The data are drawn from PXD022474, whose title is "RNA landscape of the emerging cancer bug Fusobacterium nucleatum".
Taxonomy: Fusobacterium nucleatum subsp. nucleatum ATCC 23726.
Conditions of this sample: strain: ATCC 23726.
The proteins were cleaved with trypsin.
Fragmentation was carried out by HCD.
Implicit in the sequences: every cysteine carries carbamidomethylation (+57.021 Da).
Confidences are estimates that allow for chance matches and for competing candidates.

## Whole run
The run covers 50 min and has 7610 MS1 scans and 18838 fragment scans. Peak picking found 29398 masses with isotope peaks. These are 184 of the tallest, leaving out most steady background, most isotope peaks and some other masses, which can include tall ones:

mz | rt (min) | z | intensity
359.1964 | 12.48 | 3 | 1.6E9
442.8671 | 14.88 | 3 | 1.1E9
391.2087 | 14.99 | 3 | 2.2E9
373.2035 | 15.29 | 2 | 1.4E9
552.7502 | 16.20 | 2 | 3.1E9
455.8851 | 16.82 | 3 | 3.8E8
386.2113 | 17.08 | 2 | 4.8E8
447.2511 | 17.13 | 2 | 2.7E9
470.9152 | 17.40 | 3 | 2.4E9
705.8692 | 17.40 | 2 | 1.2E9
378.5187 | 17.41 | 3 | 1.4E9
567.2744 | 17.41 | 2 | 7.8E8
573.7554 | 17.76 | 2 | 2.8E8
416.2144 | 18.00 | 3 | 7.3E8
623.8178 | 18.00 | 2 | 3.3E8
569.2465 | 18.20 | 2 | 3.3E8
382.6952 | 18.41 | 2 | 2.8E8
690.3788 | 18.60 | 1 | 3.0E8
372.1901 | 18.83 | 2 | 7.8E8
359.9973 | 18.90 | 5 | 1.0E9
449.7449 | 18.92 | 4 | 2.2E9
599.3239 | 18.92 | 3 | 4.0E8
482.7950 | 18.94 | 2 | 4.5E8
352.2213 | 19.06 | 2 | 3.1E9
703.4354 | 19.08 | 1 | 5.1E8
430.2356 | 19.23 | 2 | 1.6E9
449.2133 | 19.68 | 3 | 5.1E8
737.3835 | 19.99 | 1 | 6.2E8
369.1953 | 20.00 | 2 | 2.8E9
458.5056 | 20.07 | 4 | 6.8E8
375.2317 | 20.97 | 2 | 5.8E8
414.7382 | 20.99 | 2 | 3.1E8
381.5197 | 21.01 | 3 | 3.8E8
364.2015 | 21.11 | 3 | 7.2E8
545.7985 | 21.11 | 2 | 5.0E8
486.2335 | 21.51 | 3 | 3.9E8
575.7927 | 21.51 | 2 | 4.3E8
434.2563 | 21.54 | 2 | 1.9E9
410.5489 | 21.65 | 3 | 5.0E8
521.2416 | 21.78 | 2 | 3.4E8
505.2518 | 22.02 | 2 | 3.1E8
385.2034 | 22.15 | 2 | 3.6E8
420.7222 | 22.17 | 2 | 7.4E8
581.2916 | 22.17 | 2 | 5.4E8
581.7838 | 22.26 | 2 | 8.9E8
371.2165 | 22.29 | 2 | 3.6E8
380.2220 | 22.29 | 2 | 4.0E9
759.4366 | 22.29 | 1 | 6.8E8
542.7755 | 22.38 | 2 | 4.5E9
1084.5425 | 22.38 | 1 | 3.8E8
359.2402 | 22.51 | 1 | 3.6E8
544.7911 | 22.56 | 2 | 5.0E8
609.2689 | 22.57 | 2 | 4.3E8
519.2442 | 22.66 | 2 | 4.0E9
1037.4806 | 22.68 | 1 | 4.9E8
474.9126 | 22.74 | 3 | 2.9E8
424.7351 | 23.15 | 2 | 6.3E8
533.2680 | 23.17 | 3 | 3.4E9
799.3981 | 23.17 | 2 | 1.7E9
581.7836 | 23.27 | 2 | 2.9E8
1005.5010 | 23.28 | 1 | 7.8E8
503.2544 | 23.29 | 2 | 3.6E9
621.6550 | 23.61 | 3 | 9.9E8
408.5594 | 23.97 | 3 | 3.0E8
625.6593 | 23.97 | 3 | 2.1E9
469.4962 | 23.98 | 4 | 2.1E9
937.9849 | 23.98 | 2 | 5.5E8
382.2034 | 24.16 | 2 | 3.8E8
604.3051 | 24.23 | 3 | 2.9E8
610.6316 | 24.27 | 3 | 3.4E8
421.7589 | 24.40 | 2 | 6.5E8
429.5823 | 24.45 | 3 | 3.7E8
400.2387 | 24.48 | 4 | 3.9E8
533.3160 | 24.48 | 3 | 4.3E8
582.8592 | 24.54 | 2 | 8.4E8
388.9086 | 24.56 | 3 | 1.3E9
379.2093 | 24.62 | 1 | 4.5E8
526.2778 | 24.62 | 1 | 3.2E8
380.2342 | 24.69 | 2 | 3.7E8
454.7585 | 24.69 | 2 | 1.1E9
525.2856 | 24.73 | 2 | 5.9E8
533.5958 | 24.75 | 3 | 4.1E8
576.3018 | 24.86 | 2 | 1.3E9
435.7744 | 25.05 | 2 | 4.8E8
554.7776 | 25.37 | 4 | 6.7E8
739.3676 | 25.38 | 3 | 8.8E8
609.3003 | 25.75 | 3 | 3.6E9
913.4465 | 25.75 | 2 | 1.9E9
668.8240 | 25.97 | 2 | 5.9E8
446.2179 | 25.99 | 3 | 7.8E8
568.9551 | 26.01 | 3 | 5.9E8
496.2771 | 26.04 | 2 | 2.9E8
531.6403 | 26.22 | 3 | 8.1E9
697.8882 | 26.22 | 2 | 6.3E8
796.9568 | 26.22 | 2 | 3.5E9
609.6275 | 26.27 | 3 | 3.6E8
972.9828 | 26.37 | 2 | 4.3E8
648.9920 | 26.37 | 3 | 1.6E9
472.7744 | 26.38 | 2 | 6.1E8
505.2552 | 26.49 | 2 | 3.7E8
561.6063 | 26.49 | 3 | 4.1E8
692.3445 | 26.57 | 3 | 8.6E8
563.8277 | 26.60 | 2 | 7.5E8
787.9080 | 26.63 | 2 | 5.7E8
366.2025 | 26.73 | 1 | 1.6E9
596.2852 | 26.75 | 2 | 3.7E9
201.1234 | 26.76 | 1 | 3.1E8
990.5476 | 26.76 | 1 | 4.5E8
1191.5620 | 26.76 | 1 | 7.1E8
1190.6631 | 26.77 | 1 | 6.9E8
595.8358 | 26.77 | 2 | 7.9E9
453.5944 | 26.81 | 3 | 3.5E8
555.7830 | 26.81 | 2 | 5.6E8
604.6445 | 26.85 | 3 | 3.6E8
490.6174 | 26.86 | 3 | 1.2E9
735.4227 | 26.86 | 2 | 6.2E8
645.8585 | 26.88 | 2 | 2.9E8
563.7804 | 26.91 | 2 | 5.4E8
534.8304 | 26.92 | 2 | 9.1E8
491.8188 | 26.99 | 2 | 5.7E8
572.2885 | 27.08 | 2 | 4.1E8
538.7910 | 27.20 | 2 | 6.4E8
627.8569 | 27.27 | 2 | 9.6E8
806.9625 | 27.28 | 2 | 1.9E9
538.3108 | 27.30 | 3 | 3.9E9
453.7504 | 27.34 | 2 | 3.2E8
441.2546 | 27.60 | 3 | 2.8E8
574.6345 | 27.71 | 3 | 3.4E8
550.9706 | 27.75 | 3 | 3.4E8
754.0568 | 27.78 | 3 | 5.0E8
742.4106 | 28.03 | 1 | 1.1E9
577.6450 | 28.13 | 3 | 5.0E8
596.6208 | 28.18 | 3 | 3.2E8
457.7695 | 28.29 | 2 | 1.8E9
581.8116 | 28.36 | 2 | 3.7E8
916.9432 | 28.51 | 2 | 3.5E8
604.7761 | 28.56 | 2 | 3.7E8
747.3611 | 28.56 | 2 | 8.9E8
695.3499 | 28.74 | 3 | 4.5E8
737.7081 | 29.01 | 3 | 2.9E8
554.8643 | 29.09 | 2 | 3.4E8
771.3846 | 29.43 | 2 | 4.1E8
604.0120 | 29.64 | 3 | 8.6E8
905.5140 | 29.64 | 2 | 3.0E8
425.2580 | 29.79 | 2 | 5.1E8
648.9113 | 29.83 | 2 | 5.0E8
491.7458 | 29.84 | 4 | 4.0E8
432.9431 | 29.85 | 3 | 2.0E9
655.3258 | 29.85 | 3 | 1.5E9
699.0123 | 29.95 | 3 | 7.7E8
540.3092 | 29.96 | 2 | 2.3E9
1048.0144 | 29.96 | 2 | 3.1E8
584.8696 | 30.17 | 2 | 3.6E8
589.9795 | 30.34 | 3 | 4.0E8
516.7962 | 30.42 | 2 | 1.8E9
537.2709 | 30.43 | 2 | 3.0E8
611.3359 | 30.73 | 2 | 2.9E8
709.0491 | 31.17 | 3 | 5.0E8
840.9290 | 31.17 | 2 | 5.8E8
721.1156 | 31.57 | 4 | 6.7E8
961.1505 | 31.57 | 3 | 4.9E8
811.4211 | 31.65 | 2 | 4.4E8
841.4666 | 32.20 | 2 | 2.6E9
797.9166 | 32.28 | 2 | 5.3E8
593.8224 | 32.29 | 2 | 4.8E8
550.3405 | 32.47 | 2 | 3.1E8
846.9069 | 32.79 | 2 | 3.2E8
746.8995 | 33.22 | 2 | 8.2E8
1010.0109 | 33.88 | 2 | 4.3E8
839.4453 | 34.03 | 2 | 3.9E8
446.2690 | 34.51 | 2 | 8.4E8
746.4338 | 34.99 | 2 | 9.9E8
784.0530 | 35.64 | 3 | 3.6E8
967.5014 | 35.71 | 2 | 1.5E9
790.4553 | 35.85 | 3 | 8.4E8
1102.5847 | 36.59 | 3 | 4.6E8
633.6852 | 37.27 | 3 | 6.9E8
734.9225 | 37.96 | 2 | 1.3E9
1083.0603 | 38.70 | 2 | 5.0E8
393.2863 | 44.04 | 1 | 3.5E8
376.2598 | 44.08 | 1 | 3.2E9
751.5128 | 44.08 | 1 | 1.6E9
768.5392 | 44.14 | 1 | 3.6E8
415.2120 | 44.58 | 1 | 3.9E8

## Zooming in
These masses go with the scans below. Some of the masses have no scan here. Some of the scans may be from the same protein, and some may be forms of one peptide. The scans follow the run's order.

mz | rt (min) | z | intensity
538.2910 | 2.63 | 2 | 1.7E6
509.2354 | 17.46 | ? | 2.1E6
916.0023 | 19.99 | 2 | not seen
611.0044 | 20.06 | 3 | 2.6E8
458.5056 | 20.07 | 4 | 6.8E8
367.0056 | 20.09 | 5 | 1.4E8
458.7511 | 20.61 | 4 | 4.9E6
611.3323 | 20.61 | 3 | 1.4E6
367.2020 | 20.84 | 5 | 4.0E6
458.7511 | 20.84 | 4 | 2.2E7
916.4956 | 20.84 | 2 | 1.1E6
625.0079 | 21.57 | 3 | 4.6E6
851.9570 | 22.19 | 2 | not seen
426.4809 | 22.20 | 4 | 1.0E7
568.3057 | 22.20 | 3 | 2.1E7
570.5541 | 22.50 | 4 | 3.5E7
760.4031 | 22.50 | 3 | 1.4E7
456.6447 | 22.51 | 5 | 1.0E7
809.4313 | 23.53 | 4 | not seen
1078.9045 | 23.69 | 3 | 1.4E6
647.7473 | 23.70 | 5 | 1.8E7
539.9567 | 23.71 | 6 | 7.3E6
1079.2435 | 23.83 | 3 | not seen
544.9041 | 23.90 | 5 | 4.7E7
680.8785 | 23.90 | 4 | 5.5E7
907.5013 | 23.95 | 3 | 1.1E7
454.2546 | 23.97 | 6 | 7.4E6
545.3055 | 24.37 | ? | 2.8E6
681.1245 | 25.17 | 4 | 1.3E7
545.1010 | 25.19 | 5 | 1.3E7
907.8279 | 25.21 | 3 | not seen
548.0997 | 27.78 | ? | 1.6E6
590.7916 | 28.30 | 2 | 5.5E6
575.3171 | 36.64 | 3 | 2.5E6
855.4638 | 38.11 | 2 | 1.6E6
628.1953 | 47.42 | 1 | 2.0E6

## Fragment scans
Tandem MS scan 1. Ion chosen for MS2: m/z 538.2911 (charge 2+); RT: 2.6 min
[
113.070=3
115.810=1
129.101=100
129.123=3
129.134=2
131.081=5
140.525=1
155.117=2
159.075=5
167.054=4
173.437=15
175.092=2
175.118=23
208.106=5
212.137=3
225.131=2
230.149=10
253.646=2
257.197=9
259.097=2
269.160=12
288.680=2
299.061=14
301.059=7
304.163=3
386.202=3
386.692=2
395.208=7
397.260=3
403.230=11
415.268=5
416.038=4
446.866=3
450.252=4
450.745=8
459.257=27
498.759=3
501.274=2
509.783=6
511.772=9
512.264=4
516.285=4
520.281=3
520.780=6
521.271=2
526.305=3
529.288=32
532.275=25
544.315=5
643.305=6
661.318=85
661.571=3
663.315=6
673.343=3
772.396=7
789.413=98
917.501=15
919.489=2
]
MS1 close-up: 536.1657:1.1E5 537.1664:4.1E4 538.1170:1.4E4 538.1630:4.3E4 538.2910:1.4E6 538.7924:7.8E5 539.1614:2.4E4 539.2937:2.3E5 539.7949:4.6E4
What each peak is: 175.118: y1; 304.163: y2; 403.230: y3; 532.275: y4; 661.318: y5; 789.413: y6; 395.208: y6^2+; 917.501: y7; 459.257: y7^2+; 509.783: y8^2+; 159.075: b2; 415.268: b4; 544.315: b5; 673.343: b6; 386.202: y3-NH3; 643.305: y5-H2O; 772.396: y6-NH3; 386.692: y6-NH3^2+; 450.252: y7-H2O^2+; 450.745: y7-NH3^2+; 501.274: y8-NH3^2+; 269.160: b3-H2O; 397.260: b4-H2O; 526.305: b5-H2O; 131.081: a2; 529.288: parent-H2O^2+; 230.149: internal TK; 257.197: internal KK
Proposed peptide: GTKKEEVER
Estimated confidence: 99%

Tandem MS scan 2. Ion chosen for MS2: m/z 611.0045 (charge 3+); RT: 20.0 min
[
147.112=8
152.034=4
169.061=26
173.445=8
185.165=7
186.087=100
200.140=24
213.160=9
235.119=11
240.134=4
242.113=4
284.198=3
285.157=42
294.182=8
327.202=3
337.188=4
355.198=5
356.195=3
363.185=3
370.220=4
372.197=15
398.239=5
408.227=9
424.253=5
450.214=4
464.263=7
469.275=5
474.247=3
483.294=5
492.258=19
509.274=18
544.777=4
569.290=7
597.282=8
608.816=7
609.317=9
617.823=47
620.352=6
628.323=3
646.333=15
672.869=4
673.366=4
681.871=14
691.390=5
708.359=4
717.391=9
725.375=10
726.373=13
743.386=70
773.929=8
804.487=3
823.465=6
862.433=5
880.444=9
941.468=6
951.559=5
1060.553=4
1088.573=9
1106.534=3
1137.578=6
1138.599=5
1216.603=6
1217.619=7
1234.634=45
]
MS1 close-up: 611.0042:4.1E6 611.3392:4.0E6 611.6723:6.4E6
What each peak is: 147.112: y1; 294.182: y2; 408.227: y3; 509.274: y4; 646.333: y5; 743.386: y6; 372.197: y6^2+; 880.444: y7; 1137.578: y10; 569.290: y10^2+; 1234.634: y11; 617.823: y11^2+; 681.871: y12^2+; 717.391: y13^2+; 773.929: y14^2+; 823.465: y15^2+; 186.087: b2; 285.157: b3; 398.239: b4; 469.275: b5; 951.559: b10; 628.323: y5-H2O; 725.375: y6-H2O; 363.185: y6-H2O^2+; 862.433: y7-H2O; 1217.619: y11-NH3; 608.816: y11-H2O^2+; 609.317: y11-NH3^2+; 672.869: y12-H2O^2+; 673.366: y12-NH3^2+; 169.061: b2-NH3; 185.165: internal VL-CO; 200.140: internal AK; 213.160: internal VL; 235.119: internal HP; 242.113: internal PGS; 284.198: internal VLA; 355.198: internal PGSI; 492.258: internal PGSIH; 597.282: internal PHTNF
Proposed peptide: GQVLAKPGSIHPHTNFK
Estimated confidence: 99%

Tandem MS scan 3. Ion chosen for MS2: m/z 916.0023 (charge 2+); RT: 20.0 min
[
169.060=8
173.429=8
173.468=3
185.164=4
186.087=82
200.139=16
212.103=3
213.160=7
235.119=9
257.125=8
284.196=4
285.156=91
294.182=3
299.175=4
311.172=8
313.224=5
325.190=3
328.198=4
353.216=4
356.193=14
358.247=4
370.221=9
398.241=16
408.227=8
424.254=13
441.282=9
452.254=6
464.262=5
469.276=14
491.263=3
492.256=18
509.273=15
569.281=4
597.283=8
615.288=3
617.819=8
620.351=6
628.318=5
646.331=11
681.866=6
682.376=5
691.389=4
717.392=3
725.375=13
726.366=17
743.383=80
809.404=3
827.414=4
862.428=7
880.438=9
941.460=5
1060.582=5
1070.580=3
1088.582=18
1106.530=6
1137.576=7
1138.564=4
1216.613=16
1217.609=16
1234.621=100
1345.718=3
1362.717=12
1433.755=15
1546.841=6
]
The same neutral mass as scan 2, in a different charge state and at about the same time. Recurring here: that scan's y5, y6, y7, y10, y11, y11^2+, y12^2+ and y13^2+.
What each peak is: 294.182: y2; 408.227: y3; 509.273: y4; 646.331: y5; 743.383: y6; 880.438: y7; 1137.576: y10; 1234.621: y11; 617.819: y11^2+; 1362.717: y12; 681.866: y12^2+; 1433.755: y13; 717.392: y13^2+; 1546.841: y14; 186.087: b2; 285.156: b3; 398.241: b4; 469.276: b5; 491.263: y4-H2O; 628.318: y5-H2O; 725.375: y6-H2O; 726.366: y6-NH3; 862.428: y7-H2O; 1216.613: y11-H2O; 1217.609: y11-NH3; 1345.718: y12-NH3; 169.060: b2-NH3; 452.254: b5-NH3; 441.282: a5; 185.164: internal VL-CO; 200.139: internal AK; 213.160: internal VL; 235.119: internal HP; 284.196: internal VLA; 313.224: internal LAK; 492.256: internal PGSIH
Proposed peptide: GQVLAKPGSIHPHTNFK
Estimated confidence: 99%

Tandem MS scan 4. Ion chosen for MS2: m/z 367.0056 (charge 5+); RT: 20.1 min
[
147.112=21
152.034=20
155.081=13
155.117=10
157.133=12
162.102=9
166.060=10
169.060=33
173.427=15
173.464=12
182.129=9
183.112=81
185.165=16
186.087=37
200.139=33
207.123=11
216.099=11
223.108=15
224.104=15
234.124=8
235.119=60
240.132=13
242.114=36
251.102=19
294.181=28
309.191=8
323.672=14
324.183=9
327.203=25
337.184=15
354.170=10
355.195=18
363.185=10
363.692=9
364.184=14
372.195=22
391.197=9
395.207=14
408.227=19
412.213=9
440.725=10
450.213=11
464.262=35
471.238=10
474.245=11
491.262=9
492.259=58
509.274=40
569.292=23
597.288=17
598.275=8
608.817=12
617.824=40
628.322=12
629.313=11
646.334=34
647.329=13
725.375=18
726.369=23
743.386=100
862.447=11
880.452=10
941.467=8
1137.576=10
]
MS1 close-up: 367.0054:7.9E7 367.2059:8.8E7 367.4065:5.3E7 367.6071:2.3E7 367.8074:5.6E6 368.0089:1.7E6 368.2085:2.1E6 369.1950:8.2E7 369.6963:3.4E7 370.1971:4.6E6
Same neutral mass as scan 2, at another charge and at about the same time. Recurring here: scan 2's y4, y5, y6, y6^2+, y7, y10, y10^2+ and y11^2+.
What each peak is: 147.112: y1; 294.181: y2; 408.227: y3; 509.274: y4; 646.334: y5; 323.672: y5^2+; 743.386: y6; 372.195: y6^2+; 880.452: y7; 440.725: y7^2+; 1137.576: y10; 569.292: y10^2+; 617.824: y11^2+; 412.213: y11^3+; 186.087: b2; 391.197: y3-NH3; 491.262: y4-H2O; 628.322: y5-H2O; 629.313: y5-NH3; 725.375: y6-H2O; 726.369: y6-NH3; 363.185: y6-H2O^2+; 862.447: y7-H2O; 608.817: y11-H2O^2+; 169.060: b2-NH3; 155.081: internal PG; 200.139: internal AK; 207.123: internal HP-CO; 216.099: internal TN; 224.104: internal PGS-H2O; 235.119: internal HP; 242.114: internal PGS; 355.195: internal PGSI; 395.207: internal GSIH; 492.259: internal PGSIH
Proposed peptide: GQVLAKPGSIHPHTNFK
Estimated confidence: 99%

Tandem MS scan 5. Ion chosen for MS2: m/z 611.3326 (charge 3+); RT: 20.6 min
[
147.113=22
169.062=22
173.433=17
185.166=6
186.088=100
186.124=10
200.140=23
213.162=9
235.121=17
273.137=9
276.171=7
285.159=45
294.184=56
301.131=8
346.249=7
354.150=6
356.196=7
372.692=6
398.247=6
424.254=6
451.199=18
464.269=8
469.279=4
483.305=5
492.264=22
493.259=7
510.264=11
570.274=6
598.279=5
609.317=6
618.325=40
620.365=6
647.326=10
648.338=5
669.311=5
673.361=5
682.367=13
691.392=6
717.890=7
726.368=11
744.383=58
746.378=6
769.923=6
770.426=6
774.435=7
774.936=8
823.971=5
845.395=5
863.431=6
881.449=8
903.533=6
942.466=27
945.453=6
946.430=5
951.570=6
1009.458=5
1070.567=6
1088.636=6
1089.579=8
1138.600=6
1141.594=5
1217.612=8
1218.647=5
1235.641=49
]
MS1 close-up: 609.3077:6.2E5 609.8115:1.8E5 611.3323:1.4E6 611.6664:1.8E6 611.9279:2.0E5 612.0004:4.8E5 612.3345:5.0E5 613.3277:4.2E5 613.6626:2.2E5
Against scan 2, this peptide measures about 0.98 Da heavier. The peaks in common include scan 2's b2, b3, b4, b5, b10, y1 and y2. Shifted by that mass, divided by the ion's charge: that scan's y4 to 510.264, y5 to 647.326, y6 to 744.383, y6^2+ to 372.692, y7 to 881.449.
What each peak is: 147.113: y1; 294.184: y2; 510.264: y4; 647.326: y5; 744.383: y6; 372.692: y6^2+; 881.449: y7; 1235.641: y11; 618.325: y11^2+; 682.367: y12^2+; 717.890: y13^2+; 774.435: y14^2+; 823.971: y15^2+; 186.088: b2; 285.159: b3; 398.247: b4; 469.279: b5; 951.570: b10; 1088.636: b11; 769.923: b15^2+; 726.368: y6-H2O; 863.431: y7-H2O; 1217.612: y11-H2O; 609.317: y11-H2O^2+; 673.361: y12-H2O^2+; 169.062: b2-NH3; 185.166: internal VL-CO; 200.140: internal AK; 213.162: internal VL; 235.121: internal HP; 451.199: internal PHTN[Deamidated]; 492.264: internal PGSIH; 770.426: b15^2+ isotope; 774.936: y14^2+ isotope
Proposed peptide: GQVLAKPGSIHPHTN[Deamidated]FK
Estimated confidence: 99%

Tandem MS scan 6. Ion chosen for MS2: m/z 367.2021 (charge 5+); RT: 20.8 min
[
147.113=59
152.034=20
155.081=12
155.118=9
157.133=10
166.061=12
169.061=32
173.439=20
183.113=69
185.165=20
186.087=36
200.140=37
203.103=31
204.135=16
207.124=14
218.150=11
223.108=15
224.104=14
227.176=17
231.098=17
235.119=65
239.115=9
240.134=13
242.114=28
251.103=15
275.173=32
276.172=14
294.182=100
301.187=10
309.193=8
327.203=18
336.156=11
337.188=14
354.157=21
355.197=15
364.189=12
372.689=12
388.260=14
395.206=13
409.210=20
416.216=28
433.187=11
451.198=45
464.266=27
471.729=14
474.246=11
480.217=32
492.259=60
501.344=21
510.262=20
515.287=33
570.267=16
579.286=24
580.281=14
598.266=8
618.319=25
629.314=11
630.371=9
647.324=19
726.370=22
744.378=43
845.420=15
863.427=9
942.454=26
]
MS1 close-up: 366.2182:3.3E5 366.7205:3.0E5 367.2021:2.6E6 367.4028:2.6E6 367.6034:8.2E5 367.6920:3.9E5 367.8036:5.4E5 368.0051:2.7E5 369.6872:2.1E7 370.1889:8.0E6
The same neutral mass as scan 5, at another charge and at about the same time. The peaks in common include that scan's b2, y1, y2, y4, y5, y6, y6^2+ and y11^2+.
What each peak is: 147.113: y1; 294.182: y2; 409.210: y3; 510.262: y4; 647.324: y5; 744.378: y6; 372.689: y6^2+; 618.319: y11^2+; 186.087: b2; 276.172: y2-H2O; 629.314: y5-H2O; 726.370: y6-H2O; 863.427: y7-H2O; 169.061: b2-NH3; 224.104: internal PGS-H2O; 242.114: internal PGS; 355.197: internal PGSI; 395.206: internal GSIH; 451.198: internal PHTN[Deamidated]; 492.259: internal PGSIH; 598.266: internal PHTN[Deamidated]F
Proposed peptide: GQVLAKPGSIHPHTN[Deamidated]FK
Estimated confidence: 99%

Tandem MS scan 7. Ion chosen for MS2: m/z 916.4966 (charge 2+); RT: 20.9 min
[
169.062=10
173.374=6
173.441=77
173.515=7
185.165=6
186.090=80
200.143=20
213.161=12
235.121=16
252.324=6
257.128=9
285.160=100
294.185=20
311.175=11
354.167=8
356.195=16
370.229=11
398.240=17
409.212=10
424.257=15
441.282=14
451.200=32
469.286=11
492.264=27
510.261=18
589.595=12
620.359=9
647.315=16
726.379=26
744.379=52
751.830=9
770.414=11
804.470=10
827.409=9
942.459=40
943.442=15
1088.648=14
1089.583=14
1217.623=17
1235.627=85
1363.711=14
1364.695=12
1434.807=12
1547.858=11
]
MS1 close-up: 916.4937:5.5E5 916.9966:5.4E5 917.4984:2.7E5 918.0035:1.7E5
The same neutral mass as scan 5, in a different charge state and at about the same time. The peaks in common include that scan's b4, b5, b11, y2, y4, y5, y6 and y11.
What each peak is: 294.185: y2; 409.212: y3; 510.261: y4; 647.315: y5; 744.379: y6; 1235.627: y11; 1363.711: y12; 1547.858: y14; 186.090: b2; 285.160: b3; 398.240: b4; 469.286: b5; 1088.648: b11; 726.379: y6-H2O; 1217.623: y11-H2O; 169.062: b2-NH3; 185.165: internal VL-CO; 200.143: internal AK; 213.161: internal VL; 235.121: internal HP; 451.200: internal PHTN[Deamidated]; 492.264: internal PGSIH
Proposed peptide: GQVLAKPGSIHPHTN[Deamidated]FK
Estimated confidence: 98%

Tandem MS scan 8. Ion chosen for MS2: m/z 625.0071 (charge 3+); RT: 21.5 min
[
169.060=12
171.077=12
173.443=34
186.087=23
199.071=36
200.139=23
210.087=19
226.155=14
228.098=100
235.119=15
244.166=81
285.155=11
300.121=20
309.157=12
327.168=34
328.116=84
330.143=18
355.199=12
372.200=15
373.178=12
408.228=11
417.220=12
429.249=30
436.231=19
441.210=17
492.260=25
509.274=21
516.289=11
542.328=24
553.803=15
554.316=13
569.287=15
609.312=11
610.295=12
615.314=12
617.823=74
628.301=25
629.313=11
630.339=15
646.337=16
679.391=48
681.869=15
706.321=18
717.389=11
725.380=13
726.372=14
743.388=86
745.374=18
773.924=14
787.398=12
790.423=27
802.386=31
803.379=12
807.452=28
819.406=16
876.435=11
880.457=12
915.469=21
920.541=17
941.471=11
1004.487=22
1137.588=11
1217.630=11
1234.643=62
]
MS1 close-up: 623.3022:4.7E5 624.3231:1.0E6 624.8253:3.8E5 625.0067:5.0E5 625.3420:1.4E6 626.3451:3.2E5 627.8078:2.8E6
Against scan 2, the neutral mass is about 42.01 Da heavier. The peaks in common include scan 2's y7, y10, y10^2+, y11, y11^2+, y12^2+, y13^2+ and y14^2+. Moved by the same mass: scan 2's b2 to 228.098, b3 to 327.168.
What each peak is: 408.228: y3; 509.274: y4; 646.337: y5; 743.388: y6; 372.200: y6^2+; 880.457: y7; 1137.588: y10; 569.287: y10^2+; 1234.643: y11; 617.823: y11^2+; 681.869: y12^2+; 717.389: y13^2+; 773.924: y14^2+; 516.289: y14^3+; 228.098: b2; 327.168: b3; 790.423: b15^2+; 629.313: y5-NH3; 725.380: y6-H2O; 1217.630: y11-NH3; 609.312: y11-NH3^2+; 210.087: b2-H2O; 309.157: b3-H2O; 355.199: internal PGSI; 492.260: internal PGSIH
Proposed peptide: [Acetyl]-GQVLAKPGSIHPHTNFK
Estimated confidence: 75%

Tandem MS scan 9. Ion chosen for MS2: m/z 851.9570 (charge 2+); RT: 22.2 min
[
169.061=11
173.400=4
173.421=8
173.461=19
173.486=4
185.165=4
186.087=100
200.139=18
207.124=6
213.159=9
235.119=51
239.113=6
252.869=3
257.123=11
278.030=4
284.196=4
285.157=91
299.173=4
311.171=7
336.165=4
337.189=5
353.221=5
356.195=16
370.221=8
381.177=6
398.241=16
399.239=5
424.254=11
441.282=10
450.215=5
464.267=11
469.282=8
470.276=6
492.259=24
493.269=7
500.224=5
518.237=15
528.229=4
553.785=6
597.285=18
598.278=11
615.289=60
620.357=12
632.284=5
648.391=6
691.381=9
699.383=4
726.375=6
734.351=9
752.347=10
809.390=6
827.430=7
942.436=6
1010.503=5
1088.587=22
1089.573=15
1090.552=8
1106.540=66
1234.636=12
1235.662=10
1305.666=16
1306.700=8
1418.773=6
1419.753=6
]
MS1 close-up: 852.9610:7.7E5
Against scan 3, this peptide measures about 128.09 Da lighter. Shared peaks include that scan's b2, b3, b4 and b5. Moved by the same mass: that scan's y4 to 381.177 (y3 here), y5 to 518.237 (y4 here), y6 to 615.289 (y5 here), y7 to 752.347 (y6 here), y11 to 1106.540 (y10 here).
What each peak is: 381.177: y3; 518.237: y4; 615.289: y5; 752.347: y6; 1106.540: y10; 1234.636: y11; 1305.666: y12; 186.087: b2; 285.157: b3; 398.241: b4; 469.282: b5; 500.224: y4-H2O; 597.285: y5-H2O; 169.061: b2-NH3; 441.282: a5; 185.165: internal VL-CO; 200.139: internal AK; 207.124: internal HP-CO; 213.159: internal VL; 235.119: internal HP; 239.113: internal HT; 284.196: internal VLA; 336.165: internal PHT; 492.259: internal PGSIH
Proposed peptide: GQVLAKPGSIHPHTNF
Estimated confidence: 99%

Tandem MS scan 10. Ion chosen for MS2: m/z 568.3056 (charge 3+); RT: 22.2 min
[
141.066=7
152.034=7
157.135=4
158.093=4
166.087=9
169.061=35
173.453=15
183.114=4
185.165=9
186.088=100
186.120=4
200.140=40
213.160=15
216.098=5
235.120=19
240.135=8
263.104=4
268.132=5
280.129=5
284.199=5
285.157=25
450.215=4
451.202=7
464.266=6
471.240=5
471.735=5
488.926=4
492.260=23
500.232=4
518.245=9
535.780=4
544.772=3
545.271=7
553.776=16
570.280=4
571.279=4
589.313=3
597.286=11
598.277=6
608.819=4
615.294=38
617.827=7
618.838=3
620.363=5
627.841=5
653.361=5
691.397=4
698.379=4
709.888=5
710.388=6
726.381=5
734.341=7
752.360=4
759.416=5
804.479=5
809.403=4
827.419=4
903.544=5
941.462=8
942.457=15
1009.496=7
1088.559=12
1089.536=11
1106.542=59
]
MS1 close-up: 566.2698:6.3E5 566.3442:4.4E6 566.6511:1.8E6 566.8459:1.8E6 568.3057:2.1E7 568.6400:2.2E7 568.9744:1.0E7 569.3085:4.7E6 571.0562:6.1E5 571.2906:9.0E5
The same neutral mass as scan 9, in a different charge state and at about the same time. The peaks in common include scan 9's b2, b3, y4, y5, y6 and y10.
What each peak is: 166.087: y1; 280.129: y2; 518.245: y4; 615.294: y5; 752.360: y6; 1009.496: y9; 1106.542: y10; 553.776: y10^2+; 617.827: y11^2+; 709.888: y13^2+; 759.416: y14^2+; 186.088: b2; 285.157: b3; 263.104: y2-NH3; 500.232: y4-H2O; 597.286: y5-H2O; 598.277: y5-NH3; 734.341: y6-H2O; 1089.536: y10-NH3; 544.772: y10-H2O^2+; 545.271: y10-NH3^2+; 608.819: y11-H2O^2+; 169.061: b2-NH3; 268.132: b3-NH3; 653.361: b13-NH3^2+; 158.093: a2; 185.165: internal VL-CO; 200.140: internal AK; 213.160: internal VL; 216.098: internal TN; 235.120: internal HP; 284.199: internal VLA; 450.215: internal PHTN; 492.260: internal PGSIH; 589.313: internal PGSIHP; 710.388: y13^2+ isotope
Proposed peptide: GQVLAKPGSIHPHTNF
Estimated confidence: 99%

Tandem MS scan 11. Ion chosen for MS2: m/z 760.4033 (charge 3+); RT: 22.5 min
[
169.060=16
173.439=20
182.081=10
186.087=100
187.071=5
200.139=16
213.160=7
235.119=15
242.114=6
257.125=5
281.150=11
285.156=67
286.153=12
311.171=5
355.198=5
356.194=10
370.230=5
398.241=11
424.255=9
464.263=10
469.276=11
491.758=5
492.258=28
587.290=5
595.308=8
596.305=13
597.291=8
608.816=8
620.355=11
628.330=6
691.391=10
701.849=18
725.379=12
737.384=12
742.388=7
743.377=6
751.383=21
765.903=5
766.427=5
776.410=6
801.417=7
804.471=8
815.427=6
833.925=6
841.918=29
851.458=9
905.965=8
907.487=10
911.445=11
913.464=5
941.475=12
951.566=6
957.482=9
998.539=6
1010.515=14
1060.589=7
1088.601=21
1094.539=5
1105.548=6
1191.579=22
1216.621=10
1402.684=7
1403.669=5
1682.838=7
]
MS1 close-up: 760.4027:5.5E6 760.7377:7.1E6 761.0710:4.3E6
Relative to scan 2, this peptide measures about 448.20 Da heavier. The peaks in common include scan 2's b2, b3, b4, b5 and b10. Moved by the same mass: that scan's y1 to 595.308 (y5 here), y2 to 742.388 (y6 here), y4 to 957.482 (y8 here), y5 to 1094.539 (y9 here), y6 to 1191.579 (y10 here).
What each peak is: 182.081: y1; 281.150: y2; 595.308: y5; 742.388: y6; 957.482: y8; 1094.539: y9; 1191.579: y10; 1682.838: y15; 841.918: y15^2+; 905.965: y16^2+; 941.475: y17^2+; 186.087: b2; 285.156: b3; 398.241: b4; 469.276: b5; 951.566: b10; 587.290: y10-H2O^2+; 169.060: b2-NH3; 187.071: internal GE; 200.139: internal AK; 213.160: internal VL; 235.119: internal HP; 242.114: internal PGS; 355.198: internal PGSI; 492.258: internal PGSIH; 725.379: internal PHTNFK
Proposed peptide: GQVLAKPGSIHPHTNFKGEVY
Estimated confidence: 99%

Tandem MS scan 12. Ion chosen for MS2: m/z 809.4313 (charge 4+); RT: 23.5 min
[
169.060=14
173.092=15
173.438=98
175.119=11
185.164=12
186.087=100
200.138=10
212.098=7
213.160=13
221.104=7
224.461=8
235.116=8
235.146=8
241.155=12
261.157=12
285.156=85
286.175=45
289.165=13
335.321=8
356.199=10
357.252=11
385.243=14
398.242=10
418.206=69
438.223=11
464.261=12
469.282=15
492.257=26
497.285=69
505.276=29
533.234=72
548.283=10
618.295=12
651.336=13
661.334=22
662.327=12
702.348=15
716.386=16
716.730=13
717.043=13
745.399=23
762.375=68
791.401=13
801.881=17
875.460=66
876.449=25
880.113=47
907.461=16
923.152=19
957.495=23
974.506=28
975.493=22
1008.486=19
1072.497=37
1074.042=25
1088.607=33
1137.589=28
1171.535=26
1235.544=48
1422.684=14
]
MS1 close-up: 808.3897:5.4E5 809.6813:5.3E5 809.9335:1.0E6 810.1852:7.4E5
Relative to scan 11, this peptide measures about 955.51 Da heavier. The peaks in common include that scan's b2, b3, b4 and b5. Shifted by that mass: scan 11's y1 to 1137.589 (y10 here).
What each peak is: 175.119: y1; 289.165: y3; 418.206: y4; 533.234: y5; 661.334: y6; 762.375: y7; 875.460: y8; 1137.589: y10; 1074.042: y19^2+; 880.113: y24^3+; 186.087: b2; 285.156: b3; 398.242: b4; 469.282: b5; 1088.607: b11; 957.495: y9-NH3; 169.060: b2-NH3; 185.164: internal VL-CO; 200.138: internal AK; 213.160: internal VL; 492.257: internal PGSIH
Proposed peptide: GQVLAKPGSIHPHTNFKGEVYVLTKDEGGR
Estimated confidence: 90%

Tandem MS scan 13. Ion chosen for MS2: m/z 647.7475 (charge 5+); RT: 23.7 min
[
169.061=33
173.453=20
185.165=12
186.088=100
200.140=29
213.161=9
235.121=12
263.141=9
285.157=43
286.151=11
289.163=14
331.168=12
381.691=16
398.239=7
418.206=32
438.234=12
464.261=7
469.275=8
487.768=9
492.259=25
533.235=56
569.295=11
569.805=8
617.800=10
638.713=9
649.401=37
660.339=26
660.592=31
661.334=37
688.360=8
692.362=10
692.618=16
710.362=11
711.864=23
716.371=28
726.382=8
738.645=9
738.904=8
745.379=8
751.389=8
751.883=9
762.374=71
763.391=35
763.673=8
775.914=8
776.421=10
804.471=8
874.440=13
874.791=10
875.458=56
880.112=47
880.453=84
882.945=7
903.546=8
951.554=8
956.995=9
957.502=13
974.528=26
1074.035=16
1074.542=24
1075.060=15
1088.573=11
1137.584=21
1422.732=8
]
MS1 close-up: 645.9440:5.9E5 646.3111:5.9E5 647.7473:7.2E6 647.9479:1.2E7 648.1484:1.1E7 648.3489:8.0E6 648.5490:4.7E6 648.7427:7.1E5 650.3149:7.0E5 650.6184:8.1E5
Same neutral mass as scan 12, at another charge and at about the same time. Recurring here: that scan's y4, y5, y6, y7, y8, y10, y19^2+ and y24^3+.
What each peak is: 289.163: y3; 418.206: y4; 533.235: y5; 661.334: y6; 331.168: y6^2+; 762.374: y7; 381.691: y7^2+; 875.458: y8; 438.234: y8^2+; 974.528: y9; 487.768: y9^2+; 1137.584: y10; 569.295: y10^2+; 1422.732: y13; 711.864: y13^2+; 775.914: y14^2+; 956.995: y17^2+; 1074.035: y19^2+; 716.371: y19^3+; 880.112: y24^3+; 186.088: b2; 285.157: b3; 398.239: b4; 469.275: b5; 951.554: b10; 957.502: y9-NH3; 169.061: b2-NH3; 185.165: internal VL-CO; 200.140: internal AK; 213.161: internal VL; 235.121: internal HP; 263.141: internal VY; 492.259: internal PGSIH; 776.421: y14^2+ isotope; 880.453: y24^3+ isotope; 1074.542: y19^2+ isotope
Proposed peptide: GQVLAKPGSIHPHTNFKGEVYVLTKDEGGR
Estimated confidence: 99%

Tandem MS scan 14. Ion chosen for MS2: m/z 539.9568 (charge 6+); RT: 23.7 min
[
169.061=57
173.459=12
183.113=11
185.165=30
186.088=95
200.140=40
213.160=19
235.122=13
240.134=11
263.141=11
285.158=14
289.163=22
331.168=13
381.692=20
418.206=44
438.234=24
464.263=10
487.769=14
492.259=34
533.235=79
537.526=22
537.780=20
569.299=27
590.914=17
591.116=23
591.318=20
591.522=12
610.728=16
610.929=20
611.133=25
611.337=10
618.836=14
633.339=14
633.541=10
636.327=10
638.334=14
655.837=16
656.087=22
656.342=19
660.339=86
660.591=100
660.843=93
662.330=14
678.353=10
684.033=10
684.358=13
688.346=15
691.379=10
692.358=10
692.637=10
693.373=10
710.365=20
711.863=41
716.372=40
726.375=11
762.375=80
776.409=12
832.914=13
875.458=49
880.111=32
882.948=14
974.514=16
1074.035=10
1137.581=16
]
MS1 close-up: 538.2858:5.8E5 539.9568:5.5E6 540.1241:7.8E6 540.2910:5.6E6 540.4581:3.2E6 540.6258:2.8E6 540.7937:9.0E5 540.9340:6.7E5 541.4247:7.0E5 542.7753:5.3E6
Same neutral mass as scan 12, in a different charge state and at about the same time. Shared peaks include that scan's y3, y4, y5, y7, y8, y10, y19^2+ and y24^3+.
What each peak is: 289.163: y3; 418.206: y4; 533.235: y5; 331.168: y6^2+; 762.375: y7; 381.692: y7^2+; 875.458: y8; 438.234: y8^2+; 974.514: y9; 487.769: y9^2+; 1137.581: y10; 569.299: y10^2+; 618.836: y11^2+; 711.863: y13^2+; 638.334: y17^3+; 1074.035: y19^2+; 716.372: y19^3+; 880.111: y24^3+; 186.088: b2; 285.158: b3; 169.061: b2-NH3; 185.165: internal VL-CO; 200.140: internal AK; 213.160: internal VL; 235.122: internal HP; 263.141: internal VY; 492.259: internal PGSIH
Proposed peptide: GQVLAKPGSIHPHTNFKGEVYVLTKDEGGR
Estimated confidence: 99%

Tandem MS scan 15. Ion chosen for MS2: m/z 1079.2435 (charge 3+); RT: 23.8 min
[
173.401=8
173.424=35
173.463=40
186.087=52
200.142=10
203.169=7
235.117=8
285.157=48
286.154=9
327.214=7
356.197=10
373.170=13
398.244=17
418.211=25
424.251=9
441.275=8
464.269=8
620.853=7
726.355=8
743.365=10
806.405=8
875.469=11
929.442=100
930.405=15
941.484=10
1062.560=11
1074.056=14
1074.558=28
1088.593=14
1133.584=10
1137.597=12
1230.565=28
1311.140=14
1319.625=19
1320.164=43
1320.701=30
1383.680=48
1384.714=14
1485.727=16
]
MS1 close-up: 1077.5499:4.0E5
What each peak is: 418.211: y4; 875.469: y8; 1137.597: y10; 1074.056: y19^2+; 186.087: b2; 285.157: b3; 398.244: b4; 1133.584: y20-H2O^2+; 1311.140: y24-NH3^2+; 1074.558: y19^2+ isotope
Proposed peptide: GQVLAKPGSIHPHTNFKGEVYVLTKDEGGR isolated at M+1
Estimated confidence: 55%

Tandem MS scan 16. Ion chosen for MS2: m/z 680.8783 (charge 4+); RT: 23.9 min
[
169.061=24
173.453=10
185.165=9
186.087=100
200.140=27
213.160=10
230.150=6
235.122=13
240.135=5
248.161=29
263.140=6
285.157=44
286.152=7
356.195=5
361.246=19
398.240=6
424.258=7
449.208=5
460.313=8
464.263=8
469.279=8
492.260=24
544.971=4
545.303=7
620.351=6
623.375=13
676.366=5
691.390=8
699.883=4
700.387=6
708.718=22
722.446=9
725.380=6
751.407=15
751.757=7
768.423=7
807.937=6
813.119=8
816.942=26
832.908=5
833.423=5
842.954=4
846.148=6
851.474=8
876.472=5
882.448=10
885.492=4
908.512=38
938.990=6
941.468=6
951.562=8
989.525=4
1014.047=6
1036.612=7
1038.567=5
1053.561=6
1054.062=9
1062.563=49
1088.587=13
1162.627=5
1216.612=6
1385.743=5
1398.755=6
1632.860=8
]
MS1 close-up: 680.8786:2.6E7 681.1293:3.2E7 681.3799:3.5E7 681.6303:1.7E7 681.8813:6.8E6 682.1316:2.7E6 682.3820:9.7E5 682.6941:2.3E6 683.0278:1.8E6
Relative to scan 11, the neutral mass is about 441.30 Da heavier. Shared peaks include that scan's b2, b3, b4, b5 and b10. Moved by the same mass: that scan's y1 to 623.375 (y5 here), y2 to 722.446 (y6 here), y5 to 1036.612 (y9 here), y8 to 1398.755 (y12 here), y10 to 1632.860 (y14 here).
What each peak is: 248.161: y2; 361.246: y3; 460.313: y4; 623.375: y5; 722.446: y6; 851.474: y7; 908.512: y8; 1036.612: y9; 1398.755: y12; 699.883: y12^2+; 768.423: y13^2+; 1632.860: y14; 816.942: y14^2+; 544.971: y14^3+; 1014.047: y18^2+; 676.366: y18^3+; 1062.563: y19^2+; 708.718: y19^3+; 751.407: y20^3+; 186.087: b2; 285.157: b3; 398.240: b4; 469.279: b5; 951.562: b10; 842.954: b16^2+; 230.150: y2-H2O; 807.937: y14-H2O^2+; 876.472: y15-H2O^2+; 1053.561: y19-H2O^2+; 1054.062: y19-NH3^2+; 169.061: b2-NH3; 185.165: internal VL-CO; 200.140: internal AK; 213.160: internal VL; 235.122: internal HP; 263.140: internal VY; 492.260: internal PGSIH; 545.303: y14^3+ isotope; 700.387: y12^2+ isotope
Proposed peptide: GQVLAKPGSIHPHTNFKGEVYVLTK
Estimated confidence: 99%

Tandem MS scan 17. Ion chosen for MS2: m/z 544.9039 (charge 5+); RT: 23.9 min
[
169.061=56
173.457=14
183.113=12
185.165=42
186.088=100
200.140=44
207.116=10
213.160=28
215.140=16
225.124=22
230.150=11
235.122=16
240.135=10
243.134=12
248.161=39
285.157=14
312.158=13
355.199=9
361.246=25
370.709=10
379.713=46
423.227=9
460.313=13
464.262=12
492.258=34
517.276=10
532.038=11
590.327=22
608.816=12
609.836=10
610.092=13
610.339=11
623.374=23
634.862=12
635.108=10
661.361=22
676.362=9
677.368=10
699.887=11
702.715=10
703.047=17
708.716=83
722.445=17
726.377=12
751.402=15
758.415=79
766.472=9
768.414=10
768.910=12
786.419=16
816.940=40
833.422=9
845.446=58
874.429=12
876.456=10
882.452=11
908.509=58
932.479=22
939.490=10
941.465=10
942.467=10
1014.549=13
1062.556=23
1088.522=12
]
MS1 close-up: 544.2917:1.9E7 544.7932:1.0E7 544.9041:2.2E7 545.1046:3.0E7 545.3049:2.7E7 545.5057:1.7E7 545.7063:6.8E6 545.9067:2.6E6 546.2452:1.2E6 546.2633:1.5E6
Same neutral mass as scan 16, at another charge and at about the same time. The peaks in common include scan 16's y8, y12^2+, y13^2+, y14^2+, y18^3+, y19^2+, y19^3+ and y20^3+.
What each peak is: 248.161: y2; 361.246: y3; 460.313: y4; 623.374: y5; 722.445: y6; 908.509: y8; 699.887: y12^2+; 768.414: y13^2+; 816.940: y14^2+; 676.362: y18^3+; 1062.556: y19^2+; 708.716: y19^3+; 751.402: y20^3+; 186.088: b2; 285.157: b3; 230.150: y2-H2O; 876.456: y15-H2O^2+; 169.061: b2-NH3; 185.165: internal VL-CO; 200.140: internal AK; 213.160: internal VL; 215.140: internal LT; 355.199: internal PGSI; 492.258: internal PGSIH; 768.910: y13^2+ isotope
Proposed peptide: GQVLAKPGSIHPHTNFKGEVYVLTK
Estimated confidence: 99%

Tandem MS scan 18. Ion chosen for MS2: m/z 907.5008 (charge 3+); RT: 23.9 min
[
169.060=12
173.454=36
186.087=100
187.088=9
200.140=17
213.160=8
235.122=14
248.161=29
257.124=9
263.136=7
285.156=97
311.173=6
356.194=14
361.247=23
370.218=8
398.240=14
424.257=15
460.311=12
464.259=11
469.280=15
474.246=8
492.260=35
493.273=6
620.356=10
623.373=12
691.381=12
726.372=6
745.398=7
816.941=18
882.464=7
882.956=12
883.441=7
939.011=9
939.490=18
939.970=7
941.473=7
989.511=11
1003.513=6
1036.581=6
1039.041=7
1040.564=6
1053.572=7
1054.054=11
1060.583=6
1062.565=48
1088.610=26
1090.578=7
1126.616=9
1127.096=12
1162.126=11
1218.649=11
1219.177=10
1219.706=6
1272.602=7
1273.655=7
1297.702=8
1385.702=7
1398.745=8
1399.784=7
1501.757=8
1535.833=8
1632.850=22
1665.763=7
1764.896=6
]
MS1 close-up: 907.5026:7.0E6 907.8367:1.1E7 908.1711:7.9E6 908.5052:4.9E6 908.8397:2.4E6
The same neutral mass as scan 17, at another charge and at about the same time. Shared peaks include scan 17's b2, b3, y2, y3, y4, y5, y14^2+ and y19^2+.
What each peak is: 248.161: y2; 361.247: y3; 460.311: y4; 623.373: y5; 1297.702: y11; 1398.745: y12; 1535.833: y13; 1632.850: y14; 816.941: y14^2+; 1062.565: y19^2+; 1126.616: y20^2+; 1162.126: y21^2+; 186.087: b2; 285.156: b3; 398.240: b4; 469.280: b5; 1088.610: b11; 691.381: y12-NH3^2+; 1053.572: y19-H2O^2+; 1054.054: y19-NH3^2+; 169.060: b2-NH3; 1040.564: b20-H2O^2+; 200.140: internal AK; 213.160: internal VL; 492.260: internal PGSIH
Proposed peptide: GQVLAKPGSIHPHTNFKGEVYVLTK
Estimated confidence: 99%

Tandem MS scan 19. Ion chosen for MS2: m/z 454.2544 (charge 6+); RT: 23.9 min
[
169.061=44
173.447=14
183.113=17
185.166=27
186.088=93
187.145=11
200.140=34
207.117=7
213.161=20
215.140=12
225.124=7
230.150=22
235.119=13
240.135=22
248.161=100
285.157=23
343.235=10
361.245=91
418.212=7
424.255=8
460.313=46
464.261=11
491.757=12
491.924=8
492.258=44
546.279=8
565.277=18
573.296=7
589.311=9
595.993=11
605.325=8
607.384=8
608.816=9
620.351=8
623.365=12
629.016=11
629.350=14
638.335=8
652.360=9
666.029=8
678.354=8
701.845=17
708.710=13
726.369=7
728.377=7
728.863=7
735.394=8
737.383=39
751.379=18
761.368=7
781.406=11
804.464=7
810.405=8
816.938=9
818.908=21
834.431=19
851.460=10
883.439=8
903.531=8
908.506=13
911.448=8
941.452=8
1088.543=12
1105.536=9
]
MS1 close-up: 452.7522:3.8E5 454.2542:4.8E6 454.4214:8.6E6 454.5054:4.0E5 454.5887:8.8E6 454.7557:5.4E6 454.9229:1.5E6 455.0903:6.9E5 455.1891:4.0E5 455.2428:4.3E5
Same neutral mass as scan 17, at another charge and at about the same time. Shared peaks include that scan's b3, y2, y3, y4, y5, y8, y14^2+ and y19^3+.
What each peak is: 248.161: y2; 361.245: y3; 460.313: y4; 623.365: y5; 908.506: y8; 816.938: y14^2+; 708.710: y19^3+; 186.088: b2; 285.157: b3; 230.150: y2-H2O; 343.235: y3-H2O; 169.061: b2-NH3; 834.431: b16-NH3^2+; 185.166: internal VL-CO; 187.145: internal LT-CO; 200.140: internal AK; 213.161: internal VL; 215.140: internal LT; 235.119: internal HP; 492.258: internal PGSIH; 589.311: internal PGSIHP
Proposed peptide: GQVLAKPGSIHPHTNFKGEVYVLTK
Estimated confidence: 90%

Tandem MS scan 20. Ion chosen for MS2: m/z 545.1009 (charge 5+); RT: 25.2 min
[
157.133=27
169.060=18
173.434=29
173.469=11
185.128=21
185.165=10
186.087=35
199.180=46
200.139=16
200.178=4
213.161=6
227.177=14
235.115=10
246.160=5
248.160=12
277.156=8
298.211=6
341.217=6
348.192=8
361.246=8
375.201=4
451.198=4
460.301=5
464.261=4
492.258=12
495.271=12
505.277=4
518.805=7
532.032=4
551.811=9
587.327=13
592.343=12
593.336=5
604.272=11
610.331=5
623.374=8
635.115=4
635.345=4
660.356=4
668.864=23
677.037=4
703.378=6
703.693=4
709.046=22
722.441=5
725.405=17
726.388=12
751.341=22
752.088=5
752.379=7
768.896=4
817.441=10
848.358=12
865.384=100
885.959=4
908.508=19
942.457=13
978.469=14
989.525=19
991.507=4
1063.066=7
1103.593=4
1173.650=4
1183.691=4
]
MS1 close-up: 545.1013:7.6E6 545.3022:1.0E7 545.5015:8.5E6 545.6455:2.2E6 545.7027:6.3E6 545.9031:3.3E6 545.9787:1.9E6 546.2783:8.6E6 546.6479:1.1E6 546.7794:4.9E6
Against scan 16, the neutral mass is about 0.98 Da heavier. Shared peaks include scan 16's b2, y2, y3, y5, y6 and y8. Shifted by that mass, divided by the ion's charge: that scan's y14^2+ to 817.441, y19^2+ to 1063.066, y19^3+ to 709.046.
What each peak is: 248.160: y2; 361.246: y3; 623.374: y5; 722.441: y6; 908.508: y8; 518.805: y9^2+; 1183.691: y10; 592.343: y10^2+; 768.896: y13^2+; 817.441: y14^2+; 885.959: y15^2+; 1063.066: y19^2+; 709.046: y19^3+; 186.087: b2; 593.336: b12^2+; 169.060: b2-NH3; 703.378: b14-H2O^2+; 991.507: b19-H2O^2+; 341.217: internal QVL; 492.258: internal PGSIH
Proposed peptide: GQVLAKPGSIHPHTN[Deamidated]FKGEVYVLTK
Estimated confidence: 95%

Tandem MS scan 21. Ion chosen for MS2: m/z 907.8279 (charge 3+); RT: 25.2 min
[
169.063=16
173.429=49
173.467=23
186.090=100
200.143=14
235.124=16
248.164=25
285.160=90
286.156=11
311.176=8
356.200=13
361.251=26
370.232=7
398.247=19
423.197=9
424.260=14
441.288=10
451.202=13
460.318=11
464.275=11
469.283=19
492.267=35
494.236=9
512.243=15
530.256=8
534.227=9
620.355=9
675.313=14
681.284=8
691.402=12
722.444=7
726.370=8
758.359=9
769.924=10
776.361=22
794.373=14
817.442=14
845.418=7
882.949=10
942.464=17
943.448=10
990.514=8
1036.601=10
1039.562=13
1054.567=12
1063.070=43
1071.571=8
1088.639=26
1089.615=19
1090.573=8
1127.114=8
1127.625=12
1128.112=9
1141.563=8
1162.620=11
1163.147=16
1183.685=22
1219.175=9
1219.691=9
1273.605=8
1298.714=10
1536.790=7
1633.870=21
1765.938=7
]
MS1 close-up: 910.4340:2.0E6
Same neutral mass as scan 20, in a different charge state and at about the same time. Shared peaks include that scan's b2, y2, y3, y6, y10, y14^2+ and y19^2+.
What each peak is: 248.164: y2; 361.251: y3; 460.318: y4; 722.444: y6; 1036.601: y9; 1183.685: y10; 1298.714: y11; 1536.790: y13; 1633.870: y14; 817.442: y14^2+; 1063.070: y19^2+; 1127.114: y20^2+; 1162.620: y21^2+; 1219.175: y22^2+; 186.090: b2; 285.160: b3; 398.247: b4; 469.283: b5; 1088.639: b11; 769.924: b15^2+; 1054.567: y19-NH3^2+; 169.063: b2-NH3; 441.288: a5; 200.143: internal AK; 235.124: internal HP; 451.202: internal PHTN[Deamidated]; 726.370: internal PHTN[Deamidated]FK; 1127.625: y20^2+ isotope
Proposed peptide: GQVLAKPGSIHPHTN[Deamidated]FKGEVYVLTK
Estimated confidence: 99%

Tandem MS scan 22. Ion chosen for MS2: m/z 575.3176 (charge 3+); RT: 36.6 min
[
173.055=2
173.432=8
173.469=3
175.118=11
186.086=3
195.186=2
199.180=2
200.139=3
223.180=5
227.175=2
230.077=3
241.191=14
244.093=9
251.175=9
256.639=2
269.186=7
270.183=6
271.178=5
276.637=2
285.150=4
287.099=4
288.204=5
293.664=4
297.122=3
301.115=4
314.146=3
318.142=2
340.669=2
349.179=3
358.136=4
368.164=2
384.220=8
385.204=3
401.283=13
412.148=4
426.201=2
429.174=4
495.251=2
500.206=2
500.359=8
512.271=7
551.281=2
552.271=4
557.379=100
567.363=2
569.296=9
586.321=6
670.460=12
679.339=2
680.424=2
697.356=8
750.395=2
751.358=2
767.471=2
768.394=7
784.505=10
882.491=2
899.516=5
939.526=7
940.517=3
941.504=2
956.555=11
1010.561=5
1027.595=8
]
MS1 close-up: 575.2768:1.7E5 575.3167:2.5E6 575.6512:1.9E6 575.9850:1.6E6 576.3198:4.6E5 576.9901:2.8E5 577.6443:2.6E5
What each peak is: 175.118: y1; 288.204: y2; 401.283: y3; 500.359: y4; 557.379: y5; 670.460: y6; 784.505: y7; 899.516: y8; 956.555: y9; 1027.595: y10; 269.186: b2; 384.220: b3; 512.271: b4; 569.296: b5; 697.356: b6; 768.394: b7; 271.178: y2-NH3; 767.471: y7-NH3; 882.491: y8-NH3; 939.526: y9-NH3; 1010.561: y10-NH3; 251.175: b2-H2O; 495.251: b4-NH3; 551.281: b5-H2O; 552.271: b5-NH3; 679.339: b6-H2O; 751.358: b7-NH3; 241.191: a2; 173.055: internal GD; 186.086: internal QG; 199.180: internal LL-CO; 227.175: internal LL; 230.077: internal DN; 244.093: internal DQ; 270.183: internal IGV; 287.099: internal GDN; 301.115: internal DQG; 314.146: internal QGQ; 358.136: internal AGDN; 429.174: internal DQGQ
Proposed peptide: [Acetyl]-LLDQGQAGDNIGVLLR
Estimated confidence: 70%

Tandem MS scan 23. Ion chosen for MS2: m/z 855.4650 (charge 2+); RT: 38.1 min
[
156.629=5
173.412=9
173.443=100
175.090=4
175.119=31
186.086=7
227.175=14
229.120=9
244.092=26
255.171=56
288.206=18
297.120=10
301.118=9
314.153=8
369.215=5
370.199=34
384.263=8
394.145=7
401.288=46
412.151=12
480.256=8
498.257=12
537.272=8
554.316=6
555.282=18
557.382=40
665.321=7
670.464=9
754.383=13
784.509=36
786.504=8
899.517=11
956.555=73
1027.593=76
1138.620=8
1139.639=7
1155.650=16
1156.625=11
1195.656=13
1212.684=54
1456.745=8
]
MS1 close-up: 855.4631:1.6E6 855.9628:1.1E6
What each peak is: 175.119: y1; 288.206: y2; 401.288: y3; 557.382: y5; 670.464: y6; 784.509: y7; 956.555: y9; 1027.593: y10; 1155.650: y11; 1212.684: y12; 255.171: b2; 370.199: b3; 498.257: b4; 555.282: b5; 754.383: b7; 384.263: y3-NH3; 1138.620: y11-NH3; 1195.656: y12-NH3; 537.272: b5-H2O; 665.321: b6-H2O; 227.175: a2; 186.086: internal QG; 229.120: internal LD; 244.092: internal DQ; 301.118: internal DQG
Proposed peptide: [Formyl]-LLDQGQAGDNIGVLLR
Estimated confidence: 75%

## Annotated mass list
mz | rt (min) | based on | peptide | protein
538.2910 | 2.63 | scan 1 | GTKKEEVER | tuf
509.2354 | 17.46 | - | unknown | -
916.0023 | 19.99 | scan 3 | GQVLAKPGSIHPHTNFK | tuf
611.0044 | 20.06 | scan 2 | GQVLAKPGSIHPHTNFK | tuf
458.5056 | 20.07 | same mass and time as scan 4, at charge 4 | GQVLAKPGSIHPHTNFK | tuf
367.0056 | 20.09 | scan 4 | GQVLAKPGSIHPHTNFK | tuf
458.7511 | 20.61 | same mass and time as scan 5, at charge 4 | GQVLAKPGSIHPHTN[Deamidated]FK | tuf
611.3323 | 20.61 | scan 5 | GQVLAKPGSIHPHTN[Deamidated]FK | tuf
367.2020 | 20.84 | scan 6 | GQVLAKPGSIHPHTN[Deamidated]FK | tuf
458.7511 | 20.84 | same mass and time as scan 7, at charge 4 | GQVLAKPGSIHPHTN[Deamidated]FK | tuf
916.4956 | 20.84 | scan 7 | GQVLAKPGSIHPHTN[Deamidated]FK | tuf
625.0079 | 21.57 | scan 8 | [Acetyl]-GQVLAKPGSIHPHTNFK (uncertain) | tuf, if the peptide is right
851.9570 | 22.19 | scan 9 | GQVLAKPGSIHPHTNF | tuf
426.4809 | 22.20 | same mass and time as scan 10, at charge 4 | GQVLAKPGSIHPHTNF | tuf
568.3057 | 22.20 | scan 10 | GQVLAKPGSIHPHTNF | tuf
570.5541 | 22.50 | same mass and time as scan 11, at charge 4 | GQVLAKPGSIHPHTNFKGEVY | tuf
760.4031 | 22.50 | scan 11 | GQVLAKPGSIHPHTNFKGEVY | tuf
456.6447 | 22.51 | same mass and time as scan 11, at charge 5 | GQVLAKPGSIHPHTNFKGEVY | tuf
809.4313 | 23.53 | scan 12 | GQVLAKPGSIHPHTNFKGEVYVLTKDEGGR | tuf
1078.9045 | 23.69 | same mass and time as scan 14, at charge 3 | GQVLAKPGSIHPHTNFKGEVYVLTKDEGGR | tuf
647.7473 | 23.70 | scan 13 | GQVLAKPGSIHPHTNFKGEVYVLTKDEGGR | tuf
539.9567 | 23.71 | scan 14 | GQVLAKPGSIHPHTNFKGEVYVLTKDEGGR | tuf
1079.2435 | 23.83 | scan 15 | GQVLAKPGSIHPHTNFKGEVYVLTKDEGGR isolated at M+1 (uncertain) | tuf, if the peptide is right
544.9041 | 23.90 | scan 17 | GQVLAKPGSIHPHTNFKGEVYVLTK | tuf
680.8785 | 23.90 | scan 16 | GQVLAKPGSIHPHTNFKGEVYVLTK | tuf
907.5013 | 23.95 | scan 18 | GQVLAKPGSIHPHTNFKGEVYVLTK | tuf
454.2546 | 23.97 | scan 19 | GQVLAKPGSIHPHTNFKGEVYVLTK | tuf
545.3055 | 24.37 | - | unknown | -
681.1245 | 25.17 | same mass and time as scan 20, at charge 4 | GQVLAKPGSIHPHTN[Deamidated]FKGEVYVLTK | tuf
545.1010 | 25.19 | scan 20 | GQVLAKPGSIHPHTN[Deamidated]FKGEVYVLTK | tuf
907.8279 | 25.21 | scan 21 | GQVLAKPGSIHPHTN[Deamidated]FKGEVYVLTK | tuf
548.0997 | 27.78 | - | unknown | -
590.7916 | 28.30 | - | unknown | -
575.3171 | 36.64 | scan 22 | [Acetyl]-LLDQGQAGDNIGVLLR (uncertain) | tuf, if the peptide is right
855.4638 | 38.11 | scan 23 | [Formyl]-LLDQGQAGDNIGVLLR (uncertain) | tuf, if the peptide is right
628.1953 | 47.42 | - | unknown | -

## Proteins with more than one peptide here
- Scans 1, 2, 3, 4, 5, 6, 7, 9, 10, 11, 12, 13, 14, 16, 17, 18, 19, 20 and 21: 6 peptides of Elongation factor Tu (tuf, Q8R603). These scans cover residues 281-319 of its 394 residues. Scans 8, 15, 22 and 23 may belong here too.